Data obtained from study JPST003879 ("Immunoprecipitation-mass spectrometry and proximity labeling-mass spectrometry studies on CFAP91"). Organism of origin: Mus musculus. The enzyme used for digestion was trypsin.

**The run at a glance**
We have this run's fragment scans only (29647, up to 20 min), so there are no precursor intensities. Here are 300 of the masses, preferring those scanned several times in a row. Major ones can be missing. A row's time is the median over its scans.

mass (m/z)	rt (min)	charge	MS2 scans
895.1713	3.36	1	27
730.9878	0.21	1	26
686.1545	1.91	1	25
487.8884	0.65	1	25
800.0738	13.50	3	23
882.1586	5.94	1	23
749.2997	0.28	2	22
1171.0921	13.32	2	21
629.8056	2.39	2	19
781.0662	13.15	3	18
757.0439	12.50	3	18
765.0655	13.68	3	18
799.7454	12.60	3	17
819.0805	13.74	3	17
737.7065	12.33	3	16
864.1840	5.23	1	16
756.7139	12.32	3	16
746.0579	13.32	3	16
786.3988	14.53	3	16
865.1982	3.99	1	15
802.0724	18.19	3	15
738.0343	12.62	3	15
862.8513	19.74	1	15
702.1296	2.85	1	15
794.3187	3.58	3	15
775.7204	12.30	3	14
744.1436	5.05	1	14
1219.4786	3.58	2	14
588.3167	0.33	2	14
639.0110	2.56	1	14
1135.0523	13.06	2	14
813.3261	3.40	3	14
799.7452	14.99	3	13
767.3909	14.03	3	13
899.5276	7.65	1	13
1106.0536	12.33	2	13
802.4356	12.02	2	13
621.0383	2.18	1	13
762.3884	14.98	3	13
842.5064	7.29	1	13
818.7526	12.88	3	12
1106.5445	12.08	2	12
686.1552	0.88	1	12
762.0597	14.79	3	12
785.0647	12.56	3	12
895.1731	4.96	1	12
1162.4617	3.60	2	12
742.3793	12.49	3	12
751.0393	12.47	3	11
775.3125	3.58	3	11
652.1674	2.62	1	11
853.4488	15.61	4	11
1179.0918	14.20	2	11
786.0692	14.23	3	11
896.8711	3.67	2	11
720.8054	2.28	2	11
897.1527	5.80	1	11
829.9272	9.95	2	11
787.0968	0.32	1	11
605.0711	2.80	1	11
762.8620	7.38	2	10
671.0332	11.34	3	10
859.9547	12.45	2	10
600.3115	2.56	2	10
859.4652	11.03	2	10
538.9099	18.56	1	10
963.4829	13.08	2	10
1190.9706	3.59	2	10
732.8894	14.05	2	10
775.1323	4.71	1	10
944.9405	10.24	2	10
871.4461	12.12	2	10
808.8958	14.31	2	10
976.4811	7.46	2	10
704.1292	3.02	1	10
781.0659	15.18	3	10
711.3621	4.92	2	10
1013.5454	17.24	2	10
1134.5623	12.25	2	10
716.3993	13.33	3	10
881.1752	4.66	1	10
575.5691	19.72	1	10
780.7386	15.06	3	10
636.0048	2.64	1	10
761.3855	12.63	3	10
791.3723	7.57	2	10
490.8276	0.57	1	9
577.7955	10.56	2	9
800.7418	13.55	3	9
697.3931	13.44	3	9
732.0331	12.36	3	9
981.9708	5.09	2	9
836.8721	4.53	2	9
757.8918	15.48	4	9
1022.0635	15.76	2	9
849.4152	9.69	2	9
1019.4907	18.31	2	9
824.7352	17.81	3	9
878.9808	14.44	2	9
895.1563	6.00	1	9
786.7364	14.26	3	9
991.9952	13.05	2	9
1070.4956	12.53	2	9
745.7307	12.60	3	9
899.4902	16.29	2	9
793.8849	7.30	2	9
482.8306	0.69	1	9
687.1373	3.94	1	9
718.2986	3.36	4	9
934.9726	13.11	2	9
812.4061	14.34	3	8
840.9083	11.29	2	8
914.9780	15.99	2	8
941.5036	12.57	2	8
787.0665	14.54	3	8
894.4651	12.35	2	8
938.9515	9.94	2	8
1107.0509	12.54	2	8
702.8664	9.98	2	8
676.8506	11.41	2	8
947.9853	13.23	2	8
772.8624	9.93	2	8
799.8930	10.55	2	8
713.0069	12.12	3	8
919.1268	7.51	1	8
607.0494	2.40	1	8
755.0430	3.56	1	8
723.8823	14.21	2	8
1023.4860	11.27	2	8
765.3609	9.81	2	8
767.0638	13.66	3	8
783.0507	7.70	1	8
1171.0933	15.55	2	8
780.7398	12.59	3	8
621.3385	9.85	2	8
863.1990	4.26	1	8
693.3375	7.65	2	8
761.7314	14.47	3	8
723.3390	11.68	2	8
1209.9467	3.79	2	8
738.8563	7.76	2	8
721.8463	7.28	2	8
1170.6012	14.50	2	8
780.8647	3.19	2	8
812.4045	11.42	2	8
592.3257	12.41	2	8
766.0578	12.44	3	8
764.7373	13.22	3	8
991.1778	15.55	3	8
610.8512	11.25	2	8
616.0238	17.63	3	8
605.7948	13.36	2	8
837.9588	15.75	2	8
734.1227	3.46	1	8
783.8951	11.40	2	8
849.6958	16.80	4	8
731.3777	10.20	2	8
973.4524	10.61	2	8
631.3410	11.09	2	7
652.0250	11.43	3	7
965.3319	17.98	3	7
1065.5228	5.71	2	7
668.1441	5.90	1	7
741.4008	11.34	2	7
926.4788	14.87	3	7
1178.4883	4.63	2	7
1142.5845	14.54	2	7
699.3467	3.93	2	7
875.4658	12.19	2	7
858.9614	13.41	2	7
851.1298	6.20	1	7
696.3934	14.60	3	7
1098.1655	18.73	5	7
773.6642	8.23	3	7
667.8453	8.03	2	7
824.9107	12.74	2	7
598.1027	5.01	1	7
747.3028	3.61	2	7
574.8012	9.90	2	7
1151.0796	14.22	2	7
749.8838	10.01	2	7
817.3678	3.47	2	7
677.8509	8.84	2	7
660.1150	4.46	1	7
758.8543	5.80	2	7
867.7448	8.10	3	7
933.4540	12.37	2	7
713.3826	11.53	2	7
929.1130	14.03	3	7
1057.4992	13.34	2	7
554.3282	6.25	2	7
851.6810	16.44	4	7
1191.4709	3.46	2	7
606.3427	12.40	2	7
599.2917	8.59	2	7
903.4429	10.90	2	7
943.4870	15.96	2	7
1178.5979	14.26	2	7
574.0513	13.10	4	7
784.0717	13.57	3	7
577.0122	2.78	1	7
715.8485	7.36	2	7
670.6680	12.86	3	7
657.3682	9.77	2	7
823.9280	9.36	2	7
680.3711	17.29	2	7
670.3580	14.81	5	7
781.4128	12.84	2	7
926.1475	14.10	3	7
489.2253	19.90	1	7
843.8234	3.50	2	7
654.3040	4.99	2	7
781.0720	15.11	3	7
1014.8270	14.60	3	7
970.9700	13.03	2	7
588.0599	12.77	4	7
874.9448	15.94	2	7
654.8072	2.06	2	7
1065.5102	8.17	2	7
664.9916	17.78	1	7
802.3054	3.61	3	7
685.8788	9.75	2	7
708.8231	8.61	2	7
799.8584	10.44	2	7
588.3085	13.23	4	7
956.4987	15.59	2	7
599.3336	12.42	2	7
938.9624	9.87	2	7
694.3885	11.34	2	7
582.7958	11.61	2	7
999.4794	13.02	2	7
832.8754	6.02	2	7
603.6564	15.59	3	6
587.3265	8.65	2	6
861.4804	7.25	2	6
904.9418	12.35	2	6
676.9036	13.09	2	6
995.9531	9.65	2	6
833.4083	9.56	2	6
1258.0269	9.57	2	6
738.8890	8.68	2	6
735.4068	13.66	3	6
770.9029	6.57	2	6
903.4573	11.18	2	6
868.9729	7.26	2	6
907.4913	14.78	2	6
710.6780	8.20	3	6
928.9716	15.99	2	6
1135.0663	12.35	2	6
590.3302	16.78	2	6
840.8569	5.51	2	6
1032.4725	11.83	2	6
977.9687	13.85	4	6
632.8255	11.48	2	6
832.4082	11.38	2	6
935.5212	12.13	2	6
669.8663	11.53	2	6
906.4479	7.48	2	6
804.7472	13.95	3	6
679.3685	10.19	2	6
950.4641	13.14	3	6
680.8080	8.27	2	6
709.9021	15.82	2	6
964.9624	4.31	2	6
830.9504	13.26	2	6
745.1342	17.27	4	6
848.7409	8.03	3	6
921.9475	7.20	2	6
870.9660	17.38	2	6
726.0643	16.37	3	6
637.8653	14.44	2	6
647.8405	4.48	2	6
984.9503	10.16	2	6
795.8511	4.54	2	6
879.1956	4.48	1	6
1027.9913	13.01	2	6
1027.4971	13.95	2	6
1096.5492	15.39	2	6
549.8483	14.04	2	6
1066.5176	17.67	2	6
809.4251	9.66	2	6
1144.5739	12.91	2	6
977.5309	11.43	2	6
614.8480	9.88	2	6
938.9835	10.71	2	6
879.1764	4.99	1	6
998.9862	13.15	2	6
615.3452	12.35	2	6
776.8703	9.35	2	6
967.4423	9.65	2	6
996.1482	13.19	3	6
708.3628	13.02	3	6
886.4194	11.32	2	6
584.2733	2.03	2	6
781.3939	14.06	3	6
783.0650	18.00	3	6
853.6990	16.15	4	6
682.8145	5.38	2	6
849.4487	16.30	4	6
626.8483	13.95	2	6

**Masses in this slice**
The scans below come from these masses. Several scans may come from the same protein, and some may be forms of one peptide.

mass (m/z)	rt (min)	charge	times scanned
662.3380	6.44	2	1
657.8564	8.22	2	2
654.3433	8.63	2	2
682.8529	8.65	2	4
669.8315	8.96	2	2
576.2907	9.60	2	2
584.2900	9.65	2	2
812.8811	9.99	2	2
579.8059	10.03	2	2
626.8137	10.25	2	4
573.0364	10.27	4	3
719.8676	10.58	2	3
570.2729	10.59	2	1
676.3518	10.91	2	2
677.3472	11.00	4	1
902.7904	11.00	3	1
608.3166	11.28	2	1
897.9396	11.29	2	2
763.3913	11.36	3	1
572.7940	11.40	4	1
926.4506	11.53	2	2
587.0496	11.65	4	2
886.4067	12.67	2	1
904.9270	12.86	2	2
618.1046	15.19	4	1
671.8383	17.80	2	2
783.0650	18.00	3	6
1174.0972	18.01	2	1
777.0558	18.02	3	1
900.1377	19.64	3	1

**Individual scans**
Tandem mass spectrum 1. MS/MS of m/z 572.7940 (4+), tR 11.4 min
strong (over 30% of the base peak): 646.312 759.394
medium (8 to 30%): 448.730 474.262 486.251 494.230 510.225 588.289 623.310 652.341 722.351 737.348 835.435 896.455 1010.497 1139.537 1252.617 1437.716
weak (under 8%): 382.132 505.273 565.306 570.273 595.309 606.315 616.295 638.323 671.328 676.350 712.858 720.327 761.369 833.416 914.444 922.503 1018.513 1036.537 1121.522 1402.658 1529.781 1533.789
Identified fragments: 382.132 int. HED | 448.730 y8++ | 474.262 y4 | 486.251 int. EDKL | 494.230 b4 | 510.225 int. HEDK | 570.273 y10++ | 646.312 y6 | 676.350 y12++ | 720.327 b6-NH3 | 737.348 b6 | 759.394 y7 | 833.416 b7-NH3 | 896.455 y8 | 1010.497 y9 | 1036.537 b9 | 1121.522 y10-H2O | 1139.537 y10 | 1252.617 y11 | 1533.789 y14-H2O
Call: NLHEDKLSVIENHLGDLEGR (confidence 99%)

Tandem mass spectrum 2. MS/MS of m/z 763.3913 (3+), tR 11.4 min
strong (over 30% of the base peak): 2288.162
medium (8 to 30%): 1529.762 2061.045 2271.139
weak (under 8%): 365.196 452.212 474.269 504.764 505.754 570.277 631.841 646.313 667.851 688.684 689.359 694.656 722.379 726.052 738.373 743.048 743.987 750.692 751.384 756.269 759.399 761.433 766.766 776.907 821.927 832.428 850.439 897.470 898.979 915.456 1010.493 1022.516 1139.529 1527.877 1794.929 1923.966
Same neutral mass as scan 1, at another charge and at about the same time. The peaks in common include that scan's y4, y6, y7, y9, y10 and y10++.
Identified fragments: 365.196 b3 | 474.269 y4 | 505.754 y9++ | 570.277 y10++ | 646.313 y6 | 759.399 y7 | 821.927 b14++ | 832.428 b7-H2O | 850.439 b7 | 1010.493 y9 | 1022.516 y18-NH3++ | 1139.529 y10 | 1529.762 b13 | 1794.929 y16 | 1923.966 y17 | 2061.045 y18 | 2288.162 parent
Call: NLHEDKLSVIENHLGDLEGR (confidence 90%)

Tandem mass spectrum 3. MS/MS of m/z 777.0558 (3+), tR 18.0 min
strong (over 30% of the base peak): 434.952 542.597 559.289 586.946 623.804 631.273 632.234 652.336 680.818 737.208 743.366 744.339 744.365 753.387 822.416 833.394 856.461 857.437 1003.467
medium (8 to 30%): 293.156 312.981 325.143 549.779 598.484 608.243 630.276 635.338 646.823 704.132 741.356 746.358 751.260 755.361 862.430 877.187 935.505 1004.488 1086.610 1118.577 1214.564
Identified fragments: 549.779 b10-H2O++ | 630.276 y5 | 652.336 b6 | 680.818 b12++ | 743.366 y6 | 753.387 b7 | 822.416 b8-H2O | 856.461 y7 | 1003.467 b9 | 1004.488 b18-H2O++
Call: VHQSTVTSYLEDIILNT[Dehydrated]EER (confidence 15%); VHQSTVTSYLEDIILNTE[Dehydrated]ER (confidence 10%); VHQSTVTSYLEDIILNTEE[Dehydrated]R (confidence 10%)
Same sequence; the site is what is uncertain.

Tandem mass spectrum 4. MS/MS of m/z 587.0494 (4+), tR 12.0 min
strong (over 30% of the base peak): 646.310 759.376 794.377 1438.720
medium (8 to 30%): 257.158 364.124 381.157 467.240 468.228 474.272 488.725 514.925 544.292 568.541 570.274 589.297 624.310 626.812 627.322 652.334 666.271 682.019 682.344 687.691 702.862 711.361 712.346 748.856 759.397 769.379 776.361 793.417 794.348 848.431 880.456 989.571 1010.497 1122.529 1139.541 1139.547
Relative to scan 2, this peptide measures about 57.02 Da heavier. The peaks in common include scan 2's y4, y6, y7, y9, y10 and y10++.
Identified fragments: 257.158 a2 | 474.272 y4 | 570.274 y10++ | 589.297 y5 | 626.812 y11++ | 646.310 y6 | 666.271 b5 | 687.691 y18+++ | 711.361 y13-NH3++ | 759.397 y7 | 776.361 b6-H2O | 794.377 b6 | 1010.497 y9 | 1122.529 y10-NH3 | 1139.547 y10 | 1438.720 y13
Call: [Carbamidomethyl]-NLHEDKLSVIENHLGDLEGR (confidence 55%); NLH[Carbamidomethyl]EDKLSVIENHLGDLEGR (confidence 10%)
Same sequence; the site is what is uncertain.

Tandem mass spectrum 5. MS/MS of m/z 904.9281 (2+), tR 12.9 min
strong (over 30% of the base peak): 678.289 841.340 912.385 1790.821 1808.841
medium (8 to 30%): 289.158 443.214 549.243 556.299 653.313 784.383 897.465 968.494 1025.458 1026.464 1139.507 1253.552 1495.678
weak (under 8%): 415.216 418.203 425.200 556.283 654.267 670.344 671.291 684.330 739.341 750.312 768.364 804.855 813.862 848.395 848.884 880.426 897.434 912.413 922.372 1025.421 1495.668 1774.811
Identified fragments: 289.158 y2 | 415.216 a4 | 418.203 y3 | 425.200 b4-H2O | 443.214 b4 | 549.243 y4 | 556.299 b5 | 653.313 b6-NH3 | 670.344 b6 | 678.289 y5 | 739.341 y12-H2O++ | 784.383 b7 | 841.340 y6 | 848.395 y14++ | 880.426 b8-NH3 | 897.465 b8 | 912.385 y7 | 968.494 b9 | 1025.458 y8 | 1026.464 y8 13C | 1139.507 y9 | 1253.552 y10 | 1495.678 y12 | 1808.841 parent
Call: IAEEINNIAYEMENR (confidence 99%)

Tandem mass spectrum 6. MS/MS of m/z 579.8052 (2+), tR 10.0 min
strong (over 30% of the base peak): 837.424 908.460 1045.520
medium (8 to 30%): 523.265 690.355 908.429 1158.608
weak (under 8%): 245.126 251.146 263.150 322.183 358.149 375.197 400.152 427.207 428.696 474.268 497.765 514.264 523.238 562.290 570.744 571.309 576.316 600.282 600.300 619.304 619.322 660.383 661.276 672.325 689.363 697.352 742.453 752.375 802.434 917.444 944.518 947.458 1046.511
Identified fragments: 251.146 b2 | 322.183 b3 | 375.197 y3 | 427.207 int. HAFA | 514.264 y9-H2O++ | 523.265 y9++ | 619.322 y5 | 690.355 y6 | 837.424 y7 | 908.460 y8 | 1045.520 y9 | 1158.608 parent
Call: IHAFAMLAER (confidence 99%)

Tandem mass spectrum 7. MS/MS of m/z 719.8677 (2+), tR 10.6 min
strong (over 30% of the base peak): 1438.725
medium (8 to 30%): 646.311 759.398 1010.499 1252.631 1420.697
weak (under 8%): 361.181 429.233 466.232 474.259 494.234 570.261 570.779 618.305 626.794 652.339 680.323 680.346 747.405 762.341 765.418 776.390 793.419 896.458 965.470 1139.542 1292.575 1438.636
Against scan 1, this peptide measures about 849.43 Da lighter. Shared peaks include scan 1's y4, y6, y7, y8, y9, y10 and y11.
Identified fragments: 361.181 y3 | 429.233 b4 | 474.259 y4 | 494.234 int. IENH | 618.305 y11-NH3++ | 646.311 y6 | 652.339 a6 | 680.346 b6 | 759.398 y7 | 765.418 a7 | 776.390 b7-NH3 | 793.419 b7 | 896.458 y8 | 965.470 b9 | 1010.499 y9 | 1139.542 y10 | 1252.631 y11 | 1438.725 parent
Call: SVIENHLGDLEGR (confidence 99%)

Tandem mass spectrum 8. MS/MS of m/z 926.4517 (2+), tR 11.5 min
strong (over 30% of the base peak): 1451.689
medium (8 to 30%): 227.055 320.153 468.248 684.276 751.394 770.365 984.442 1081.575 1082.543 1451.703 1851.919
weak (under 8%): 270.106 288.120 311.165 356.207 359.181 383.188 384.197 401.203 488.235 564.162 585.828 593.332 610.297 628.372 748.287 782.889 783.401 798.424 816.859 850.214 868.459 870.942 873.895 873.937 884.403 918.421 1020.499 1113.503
Identified fragments: 270.106 b2-H2O | 288.120 b2 | 383.188 b3-H2O | 401.203 b3 | 593.332 b5-H2O | 782.889 y13++ | 1113.503 y9 | 1451.703 y12
Call: [Carbamidomethyl]-ETIPLQESTLYTEDR (confidence 40%)

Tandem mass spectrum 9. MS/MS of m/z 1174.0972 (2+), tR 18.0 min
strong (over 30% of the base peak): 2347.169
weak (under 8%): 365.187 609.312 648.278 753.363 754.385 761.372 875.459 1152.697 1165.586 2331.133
Identified fragments: 365.187 b3 | 754.385 y12++ | 761.372 y6 | 1165.586 parent-NH3++ | 2347.169 parent
Call: VHQSTVTSYLEDIILNTEER (confidence 60%)

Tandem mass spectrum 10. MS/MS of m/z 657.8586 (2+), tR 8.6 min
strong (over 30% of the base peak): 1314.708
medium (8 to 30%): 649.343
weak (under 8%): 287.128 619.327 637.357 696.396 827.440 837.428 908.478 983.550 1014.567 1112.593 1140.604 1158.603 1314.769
Against scan 6, this peptide measures about 156.11 Da heavier. Recurring here: that scan's y5, y7 and y8.
Identified fragments: 619.327 y5 | 649.343 parent-NH3++ | 696.396 b6 | 827.440 b7 | 837.428 y7 | 908.478 y8 | 1140.604 b10 | 1158.603 y10 | 1314.708 parent
Call: RIHAFAMLAER (confidence 99%)

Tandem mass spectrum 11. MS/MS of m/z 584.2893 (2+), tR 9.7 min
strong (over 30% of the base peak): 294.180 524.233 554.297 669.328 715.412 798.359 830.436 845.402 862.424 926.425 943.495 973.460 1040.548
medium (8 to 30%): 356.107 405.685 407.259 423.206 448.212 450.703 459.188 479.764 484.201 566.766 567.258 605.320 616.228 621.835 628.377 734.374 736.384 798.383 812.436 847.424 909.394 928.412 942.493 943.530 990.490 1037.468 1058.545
Identified fragments: 294.180 y2 | 407.259 y3 | 554.297 y4 | 669.328 y5 | 798.359 y6 | 862.424 y7-CH4SO | 909.394 y7-NH3 | 926.425 y7 | 990.490 y8-CH4SO | 1037.468 y8-NH3
Call: LQQEDM[Oxidation]IFK (confidence 99%)

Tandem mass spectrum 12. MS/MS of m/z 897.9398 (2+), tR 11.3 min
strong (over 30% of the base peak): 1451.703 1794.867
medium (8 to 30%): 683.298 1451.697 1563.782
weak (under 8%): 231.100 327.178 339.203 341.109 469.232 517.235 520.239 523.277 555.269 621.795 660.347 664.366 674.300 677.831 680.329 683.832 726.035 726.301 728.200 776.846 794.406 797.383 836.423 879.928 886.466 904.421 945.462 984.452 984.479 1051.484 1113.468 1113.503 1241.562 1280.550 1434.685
Identified fragments: 231.100 b2 | 339.203 int. PLQ | 520.239 y4 | 664.366 b6-H2O | 677.831 y11++ | 683.298 y5 | 794.406 b7-NH3 | 984.452 y8 | 1113.503 y9 | 1241.562 y10 | 1434.685 y12-NH3 | 1451.703 y12 | 1794.867 parent
Call: ETIPLQESTLYTEDR (confidence 99%)

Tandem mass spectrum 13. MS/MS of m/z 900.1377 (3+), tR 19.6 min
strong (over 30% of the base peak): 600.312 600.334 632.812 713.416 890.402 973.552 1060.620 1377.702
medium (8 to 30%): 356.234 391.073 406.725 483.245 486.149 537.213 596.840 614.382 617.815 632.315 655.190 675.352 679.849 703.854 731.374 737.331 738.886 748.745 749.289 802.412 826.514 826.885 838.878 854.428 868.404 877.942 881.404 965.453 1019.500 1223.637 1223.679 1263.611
Identified fragments: 600.334 y5 | 713.416 y6 | 826.514 y7 | 973.552 y8 | 1060.620 y9 | 1223.679 y10 | 1263.611 b11
Call: TYLQSEEIVAELVYSFLIPEVQK (confidence 90%)

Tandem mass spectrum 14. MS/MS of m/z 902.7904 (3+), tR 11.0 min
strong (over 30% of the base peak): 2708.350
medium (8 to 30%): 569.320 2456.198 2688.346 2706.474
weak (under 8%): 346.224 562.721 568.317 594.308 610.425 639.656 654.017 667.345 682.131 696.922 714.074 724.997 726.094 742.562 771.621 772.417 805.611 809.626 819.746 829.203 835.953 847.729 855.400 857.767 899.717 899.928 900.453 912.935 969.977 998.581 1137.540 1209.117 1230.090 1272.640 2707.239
Identified fragments: 346.224 b3-H2O | 568.317 b10++ | 772.417 b7 | 998.581 b9 | 2456.198 y21
Call: HILAAHEIIHSNTETMLEEQVYK (confidence 60%)

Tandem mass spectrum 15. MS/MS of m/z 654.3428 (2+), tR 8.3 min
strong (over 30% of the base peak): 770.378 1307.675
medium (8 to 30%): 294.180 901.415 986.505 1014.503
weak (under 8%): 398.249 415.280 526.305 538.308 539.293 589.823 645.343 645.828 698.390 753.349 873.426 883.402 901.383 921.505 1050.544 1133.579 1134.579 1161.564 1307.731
Identified fragments: 294.180 y2 | 398.249 b3 | 526.305 b4 | 538.308 y4 | 645.343 parent-H2O++ | 645.828 parent-NH3++ | 753.349 b6-NH3 | 770.378 b6 | 873.426 a7 | 883.402 b7-H2O | 901.415 b7 | 986.505 a8 | 1014.503 b8 | 1133.579 y9-H2O | 1161.564 b9 | 1307.675 parent
Call: RLQQEDMIFK (confidence 99%)

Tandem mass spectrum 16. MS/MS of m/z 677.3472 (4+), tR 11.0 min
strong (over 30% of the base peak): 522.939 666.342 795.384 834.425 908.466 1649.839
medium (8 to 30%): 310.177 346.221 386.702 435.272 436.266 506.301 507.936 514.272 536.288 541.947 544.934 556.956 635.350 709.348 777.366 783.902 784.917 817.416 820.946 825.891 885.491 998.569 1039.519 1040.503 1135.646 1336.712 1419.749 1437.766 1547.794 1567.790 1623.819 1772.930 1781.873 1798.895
Identified fragments: 310.177 y2 | 346.221 b3-H2O | 386.702 b7++ | 435.272 b4 | 506.301 b5 | 522.939 b14+++ | 666.342 y5 | 777.366 y6-H2O | 783.902 b14++ | 795.384 y6 | 834.425 b15++ | 885.491 b8 | 908.466 y7 | 998.569 b9 | 1039.519 y8 | 1135.646 b10 | 1336.712 b12 | 1419.749 b13-H2O | 1437.766 b13 | 1649.839 b15-H2O | 1781.873 b16-NH3 | 1798.895 b16
Call: HILAAHEIIHSNTETMLEEQVYK (confidence 99%)

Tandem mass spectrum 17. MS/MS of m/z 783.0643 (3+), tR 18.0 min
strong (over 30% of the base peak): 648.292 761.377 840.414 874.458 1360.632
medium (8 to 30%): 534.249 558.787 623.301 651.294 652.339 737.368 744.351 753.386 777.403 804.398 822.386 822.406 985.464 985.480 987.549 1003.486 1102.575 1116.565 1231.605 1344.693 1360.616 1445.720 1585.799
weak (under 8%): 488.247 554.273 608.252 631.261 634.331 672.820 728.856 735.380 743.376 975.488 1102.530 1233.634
Identified fragments: 534.249 y4 | 558.787 b10++ | 623.301 b11++ | 631.261 y5-NH3 | 634.331 b6-H2O | 648.292 y5 | 652.339 b6 | 728.856 b13-NH3++ | 735.380 b7-H2O | 737.368 b13++ | 744.351 y6-NH3 | 753.386 b7 | 761.377 y6 | 822.406 b8-H2O | 840.414 b8 | 874.458 y7 | 975.488 a9 | 985.480 b9-H2O | 987.549 y8 | 1003.486 b9 | 1102.575 y9 | 1116.565 b10 | 1231.605 y10 | 1344.693 y11 | 1360.632 b12
Call: VHQSTVTSYLEDIILNTEER (confidence 99%)

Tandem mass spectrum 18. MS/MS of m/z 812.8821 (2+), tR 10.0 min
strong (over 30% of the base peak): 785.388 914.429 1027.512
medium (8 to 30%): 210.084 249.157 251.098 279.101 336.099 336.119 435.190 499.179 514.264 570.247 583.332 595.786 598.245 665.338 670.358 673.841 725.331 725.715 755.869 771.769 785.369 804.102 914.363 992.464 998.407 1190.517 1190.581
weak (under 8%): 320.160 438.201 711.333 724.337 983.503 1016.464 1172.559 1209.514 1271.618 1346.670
Identified fragments: 251.098 a2 | 279.101 b2 | 320.160 int. YGV | 336.119 b3 | 435.190 b4 | 514.264 y9++ | 583.332 y5 | 595.786 y10++ | 598.245 b5 | 665.338 y12-NH3++ | 670.358 y6 | 673.841 y12++ | 711.333 b6 | 785.388 y7 | 914.429 y8 | 1027.512 y9 | 1172.559 y10-H2O | 1190.581 y10 | 1271.618 y11-H2O | 1346.670 y12
Call: DYGVYLEDSGHTLR (confidence 99%)

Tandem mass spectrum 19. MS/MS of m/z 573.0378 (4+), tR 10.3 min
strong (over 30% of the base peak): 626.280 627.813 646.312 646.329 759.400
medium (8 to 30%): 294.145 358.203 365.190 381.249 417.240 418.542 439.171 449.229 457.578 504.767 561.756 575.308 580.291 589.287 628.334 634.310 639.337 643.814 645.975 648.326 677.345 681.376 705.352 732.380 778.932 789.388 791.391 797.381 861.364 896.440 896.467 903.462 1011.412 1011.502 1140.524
Against scan 2, this peptide measures about 0.97 Da heavier. Recurring here: scan 2's b3, y6 and y7. Shifted by that mass: that scan's y10 to 1140.524.
Identified fragments: 365.190 b3 | 418.542 y11+++ | 561.756 y10-H2O++ | 575.308 b10++ | 589.287 y5 | 646.312 y6 | 759.400 y7 | 896.467 y8 | 1011.502 y9 | 1140.524 y10
Call: NLHEDKLSVIEN[Deamidated]HLGDLEGR (confidence 80%)

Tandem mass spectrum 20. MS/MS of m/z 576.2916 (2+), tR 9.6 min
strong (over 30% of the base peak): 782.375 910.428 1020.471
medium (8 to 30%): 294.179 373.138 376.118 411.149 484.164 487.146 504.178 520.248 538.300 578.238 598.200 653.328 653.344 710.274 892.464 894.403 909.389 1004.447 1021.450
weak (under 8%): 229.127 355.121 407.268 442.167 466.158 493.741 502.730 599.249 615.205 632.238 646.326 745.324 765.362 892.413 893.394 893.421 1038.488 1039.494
Relative to scan 11, the neutral mass is about 16.00 Da lighter. The peaks in common include that scan's y2 and y3. Shifted by that mass: that scan's y4 to 538.300, y5 to 653.328, y6 to 782.375, y7 to 910.428.
Identified fragments: 294.179 y2 | 376.118 int. EDM | 407.268 y3 | 538.300 y4 | 653.328 y5 | 745.324 b6 | 782.375 y6 | 892.413 y7-H2O | 893.394 y7-NH3 | 893.421 y7-H2O 13C | 910.428 y7 | 1020.471 y8-H2O | 1021.450 y8-NH3 | 1038.488 y8 | 1039.494 y8 13C
Call: LQQEDMIFK (confidence 99%)

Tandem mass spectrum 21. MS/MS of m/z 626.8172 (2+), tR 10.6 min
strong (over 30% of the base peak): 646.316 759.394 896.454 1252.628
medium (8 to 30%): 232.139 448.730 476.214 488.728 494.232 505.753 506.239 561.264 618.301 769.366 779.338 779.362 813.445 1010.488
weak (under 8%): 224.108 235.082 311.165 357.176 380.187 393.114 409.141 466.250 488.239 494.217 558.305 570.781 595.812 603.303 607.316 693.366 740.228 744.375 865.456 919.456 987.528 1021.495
Against scan 7, this peptide measures about 186.10 Da lighter. Recurring here: that scan's y6, y7, y8 and y9. Moved by the same mass: scan 7's b7 to 607.316 (b5 here), b9 to 779.362 (b7 here).
Identified fragments: 232.139 y2 | 357.176 b3 | 448.730 y8++ | 494.232 b4 | 505.753 y9++ | 561.264 y10-H2O++ | 607.316 b5 | 618.301 parent-NH3++ | 646.316 y6 | 759.394 y7 | 779.362 b7 | 896.454 y8 | 1010.488 y9 | 1021.495 b9 | 1252.628 parent
Call: IENHLGDLEGR (confidence 99%)

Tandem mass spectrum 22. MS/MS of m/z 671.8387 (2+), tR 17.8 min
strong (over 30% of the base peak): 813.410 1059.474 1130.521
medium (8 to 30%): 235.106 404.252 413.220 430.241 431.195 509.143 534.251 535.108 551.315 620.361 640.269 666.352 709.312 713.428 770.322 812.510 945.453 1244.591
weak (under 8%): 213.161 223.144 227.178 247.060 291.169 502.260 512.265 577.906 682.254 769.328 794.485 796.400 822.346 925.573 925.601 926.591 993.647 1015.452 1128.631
Identified fragments: none
Call: unidentified

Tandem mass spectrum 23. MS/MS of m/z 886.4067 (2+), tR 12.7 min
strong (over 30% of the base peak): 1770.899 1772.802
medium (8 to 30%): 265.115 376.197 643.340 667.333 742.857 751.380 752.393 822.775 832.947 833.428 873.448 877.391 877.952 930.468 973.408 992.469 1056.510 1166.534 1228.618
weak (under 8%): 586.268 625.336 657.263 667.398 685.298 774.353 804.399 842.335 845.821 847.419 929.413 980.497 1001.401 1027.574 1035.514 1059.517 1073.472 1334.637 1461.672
Identified fragments: 265.115 a2 | 625.336 y5 | 842.335 b6 | 873.448 y7 | 877.391 parent-H2O++ | 930.468 y8 | 1059.517 y9 | 1461.672 y12-H2O
Call: EYFSWEGTFQH[Carbamidomethyl]VGK (confidence 35%)

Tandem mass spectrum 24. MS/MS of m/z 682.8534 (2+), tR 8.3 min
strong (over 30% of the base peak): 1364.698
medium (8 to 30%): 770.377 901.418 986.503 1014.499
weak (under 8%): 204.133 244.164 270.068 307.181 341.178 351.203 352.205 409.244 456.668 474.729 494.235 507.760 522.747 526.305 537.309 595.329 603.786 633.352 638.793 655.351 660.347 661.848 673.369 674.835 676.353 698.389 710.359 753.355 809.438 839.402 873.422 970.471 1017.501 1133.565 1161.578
Identified fragments: none
Call: no confident match

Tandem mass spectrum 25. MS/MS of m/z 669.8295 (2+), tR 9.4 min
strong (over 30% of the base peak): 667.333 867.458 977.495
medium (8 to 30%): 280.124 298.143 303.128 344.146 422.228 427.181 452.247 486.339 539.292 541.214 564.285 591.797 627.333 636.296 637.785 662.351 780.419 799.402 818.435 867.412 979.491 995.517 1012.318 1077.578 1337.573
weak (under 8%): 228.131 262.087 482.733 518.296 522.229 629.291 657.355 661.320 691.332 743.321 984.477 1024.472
Identified fragments: 228.131 int. VQ | 303.128 int. SQS | 344.146 b3 | 452.247 y4 | 539.292 y10-NH3++ | 661.320 parent-NH3++ | 667.333 y6 | 780.419 y7 | 867.458 y8 | 977.495 y9-H2O | 995.517 y9 | 1077.578 y10-NH3
Call: EDVQSLSQSFAK (confidence 90%)

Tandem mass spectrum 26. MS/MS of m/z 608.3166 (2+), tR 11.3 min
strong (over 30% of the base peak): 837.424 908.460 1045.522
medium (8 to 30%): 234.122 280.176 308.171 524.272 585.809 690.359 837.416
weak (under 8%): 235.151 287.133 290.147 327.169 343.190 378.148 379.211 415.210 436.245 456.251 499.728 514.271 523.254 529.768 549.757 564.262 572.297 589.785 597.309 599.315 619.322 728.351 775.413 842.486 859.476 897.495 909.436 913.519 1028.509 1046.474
Compared with scan 6, this peptide measures about 57.02 Da heavier. Recurring here: scan 6's y5, y6, y7, y8 and y9. Moved by the same mass: scan 6's b2 to 308.171, b3 to 379.211.
Identified fragments: 280.176 a2 | 287.133 y2-NH3 | 290.147 int. AFA | 308.171 b2 | 379.211 b3 | 597.309 b5 | 599.315 parent-H2O++ | 619.322 y5 | 690.359 y6 | 728.351 b6 | 837.424 y7 | 908.460 y8 | 1028.509 y9-NH3 | 1045.522 y9
Call: [Carbamidomethyl]-IHAFAMLAER (confidence 85%)

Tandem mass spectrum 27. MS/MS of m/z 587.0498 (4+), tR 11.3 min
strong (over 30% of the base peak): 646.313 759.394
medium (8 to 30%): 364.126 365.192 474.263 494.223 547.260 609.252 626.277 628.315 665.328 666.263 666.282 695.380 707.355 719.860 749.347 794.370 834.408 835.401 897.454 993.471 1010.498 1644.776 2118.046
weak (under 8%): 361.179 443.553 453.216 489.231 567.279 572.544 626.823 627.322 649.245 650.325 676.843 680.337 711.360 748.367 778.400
Identified fragments: 361.179 y3 | 365.192 b3 | 474.263 y4 | 489.231 b8-NH3++ | 626.823 y11++ | 627.322 y11++ 13C | 646.313 y6 | 649.245 b5-NH3 | 666.282 b5 | 711.360 y13-NH3++ | 719.860 y13++ | 759.394 y7 | 794.370 b6 | 993.471 y9-NH3 | 1010.498 y9 | 2118.046 y18
Call: NLHED[Carbamidomethyl]KLSVIENHLGDLEGR (confidence 40%); NLHE[Carbamidomethyl]DKLSVIENHLGDLEGR (confidence 15%); [Carbamidomethyl]-NLHEDKLSVIENHLGDLEGR (confidence 15%)
Same sequence; the site is what is uncertain.

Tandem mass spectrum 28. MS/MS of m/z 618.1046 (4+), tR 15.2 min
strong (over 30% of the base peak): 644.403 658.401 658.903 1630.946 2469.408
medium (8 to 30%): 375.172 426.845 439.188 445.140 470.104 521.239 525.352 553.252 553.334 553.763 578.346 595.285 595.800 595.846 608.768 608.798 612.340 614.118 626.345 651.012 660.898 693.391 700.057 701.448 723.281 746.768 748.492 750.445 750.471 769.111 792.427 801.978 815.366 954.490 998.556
Identified fragments: 553.334 b10++ | 612.340 y5 | 626.345 b6 | 658.401 b12++ | 658.903 b12++ 13C | 954.490 y8 | 1630.946 b15 | 2469.408 parent
Call: [Carbamidomethyl]-RQGGLGPIRIPLLSDLNHQISK (confidence 30%)

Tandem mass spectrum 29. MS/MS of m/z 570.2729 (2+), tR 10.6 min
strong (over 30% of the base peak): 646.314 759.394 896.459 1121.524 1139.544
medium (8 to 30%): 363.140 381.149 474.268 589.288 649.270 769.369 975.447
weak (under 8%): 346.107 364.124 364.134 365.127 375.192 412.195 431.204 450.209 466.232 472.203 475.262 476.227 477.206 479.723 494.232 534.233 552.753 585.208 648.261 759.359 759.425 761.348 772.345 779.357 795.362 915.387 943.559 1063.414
Relative to scan 21, this peptide measures about 113.09 Da lighter. Recurring here: scan 21's y6, y7 and y8. Moved by the same mass: that scan's b4 to 381.149 (b3 here), b5 to 494.232 (b4 here).
Identified fragments: 363.140 b3-H2O | 364.124 b3-NH3 | 381.149 b3 | 474.268 y4 | 476.227 b4-H2O | 477.206 b4-NH3 | 494.232 b4 | 534.233 b5-NH3 | 589.288 y5 | 646.314 y6 | 648.261 b6-H2O | 649.270 b6-NH3 | 759.394 y7 | 761.348 b7-H2O | 779.357 b7 | 896.459 y8
Call: ENHLGDLEGR (confidence 99%)

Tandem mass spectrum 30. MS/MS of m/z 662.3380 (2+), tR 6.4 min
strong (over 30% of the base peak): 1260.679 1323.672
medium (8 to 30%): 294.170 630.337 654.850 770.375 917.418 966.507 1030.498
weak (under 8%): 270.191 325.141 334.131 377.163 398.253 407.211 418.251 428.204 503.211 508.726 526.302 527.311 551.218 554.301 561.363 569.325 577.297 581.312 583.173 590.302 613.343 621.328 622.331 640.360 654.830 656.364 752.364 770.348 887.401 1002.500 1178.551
Compared with scan 15, the neutral mass is about 15.99 Da heavier. The peaks in common include scan 15's b3, b4 and b6. Shifted by that mass: that scan's b7 to 917.418, b8 to 1030.498, y4 to 554.301.
Identified fragments: 270.191 b2 | 398.253 b3 | 526.302 b4 | 554.301 y4 | 630.337 parent-CH4SO++ | 752.364 b6-H2O | 770.375 b6 | 917.418 b7 | 1002.500 a8 | 1030.498 b8 | 1323.672 parent
Call: RLQQEDM[Oxidation]IFK (confidence 99%)

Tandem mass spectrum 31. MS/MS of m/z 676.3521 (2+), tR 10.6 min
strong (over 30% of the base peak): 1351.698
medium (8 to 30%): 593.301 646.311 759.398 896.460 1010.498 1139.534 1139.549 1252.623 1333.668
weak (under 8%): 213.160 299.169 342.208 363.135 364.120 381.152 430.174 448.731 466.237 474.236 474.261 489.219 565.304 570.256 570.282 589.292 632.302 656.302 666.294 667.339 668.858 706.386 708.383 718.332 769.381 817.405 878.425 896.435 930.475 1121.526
Relative to scan 7, the neutral mass is about 87.03 Da lighter. Shared peaks include scan 7's y4, y6, y7, y8, y9, y10 and y11. Shifted by that mass: scan 7's b4 to 342.208 (b3 here), b6 to 593.301 (b5 here), b7 to 706.386 (b6 here), b9 to 878.425 (b8 here).
Identified fragments: 213.160 b2 | 342.208 b3 | 381.152 int. ENH | 448.731 y8++ | 474.261 y4 | 565.304 a5 | 570.282 y10++ | 589.292 y5 | 593.301 b5 | 646.311 y6 | 667.339 parent-H2O++ | 706.386 b6 | 759.398 y7 | 878.425 b8 | 896.460 y8 | 1010.498 y9 | 1121.526 y10-H2O | 1139.549 y10 | 1252.623 y11 | 1351.698 parent
Call: VIENHLGDLEGR (confidence 99%)

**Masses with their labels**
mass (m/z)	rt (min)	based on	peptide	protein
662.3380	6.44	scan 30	RLQQEDM[Oxidation]IFK	Cfap91
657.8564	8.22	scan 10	RIHAFAMLAER	Cfap91
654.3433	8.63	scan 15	RLQQEDMIFK	Cfap91
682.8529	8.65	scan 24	unknown	-
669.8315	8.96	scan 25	EDVQSLSQSFAK	Abca5
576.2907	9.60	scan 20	LQQEDMIFK	Cfap91
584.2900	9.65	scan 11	LQQEDM[Oxidation]IFK	Cfap91
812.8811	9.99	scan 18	DYGVYLEDSGHTLR	Prdx4
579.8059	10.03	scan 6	IHAFAMLAER	Cfap91
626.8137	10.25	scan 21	IENHLGDLEGR	Cfap91
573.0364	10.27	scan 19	NLHEDKLSVIEN[Deamidated]HLGDLEGR (uncertain)	Cfap91, if the peptide is right
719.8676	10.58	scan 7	SVIENHLGDLEGR	Cfap91
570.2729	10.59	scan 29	ENHLGDLEGR	Cfap91
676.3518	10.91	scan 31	VIENHLGDLEGR	Cfap91
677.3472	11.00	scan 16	HILAAHEIIHSNTETMLEEQVYK	Cfap91
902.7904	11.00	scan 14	HILAAHEIIHSNTETMLEEQVYK (uncertain)	Cfap91, if the peptide is right
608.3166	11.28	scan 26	[Carbamidomethyl]-IHAFAMLAER	Cfap91
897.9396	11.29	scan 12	ETIPLQESTLYTEDR	Ppt1
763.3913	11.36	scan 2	NLHEDKLSVIENHLGDLEGR	Cfap91
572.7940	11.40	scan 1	NLHEDKLSVIENHLGDLEGR	Cfap91
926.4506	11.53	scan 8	[Carbamidomethyl]-ETIPLQESTLYTEDR (only a guess)	Ppt1, if the peptide is right
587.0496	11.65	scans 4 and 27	[Carbamidomethyl]-NLHEDKLSVIENHLGDLEGR (uncertain)	Cfap91, if the peptide is right
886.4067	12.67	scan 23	EYFSWEGTFQH[Carbamidomethyl]VGK (only a guess)	Eef1g, if the peptide is right
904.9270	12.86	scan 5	IAEEINNIAYEMENR	Cfap91
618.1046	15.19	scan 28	[Carbamidomethyl]-RQGGLGPIRIPLLSDLNHQISK (only a guess)	Prdx4, if the peptide is right
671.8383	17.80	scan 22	unknown	-
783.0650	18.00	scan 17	VHQSTVTSYLEDIILNTEER	Cfap91
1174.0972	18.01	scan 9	VHQSTVTSYLEDIILNTEER (uncertain)	Cfap91, if the peptide is right
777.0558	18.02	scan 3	VHQSTVTSYLEDIILNT[Dehydrated]EER (only a guess)	Cfap91, if the peptide is right
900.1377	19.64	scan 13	TYLQSEEIVAELVYSFLIPEVQK	Cfap91

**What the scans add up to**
- Scans 1, 2, 5, 6, 7, 10, 11, 13, 15, 16, 17, 20, 21, 26, 29, 30 and 31: 13 peptides of Cilia- and flagella-associated protein 91 (Cfap91, Q8BRC6). These scans cover residues 554-573, 594-604, 623-632, 637-656, 669-683, 685-707 and 721-743 of its 783 residues. Scans 3, 4, 9, 14, 19 and 27 may belong here too.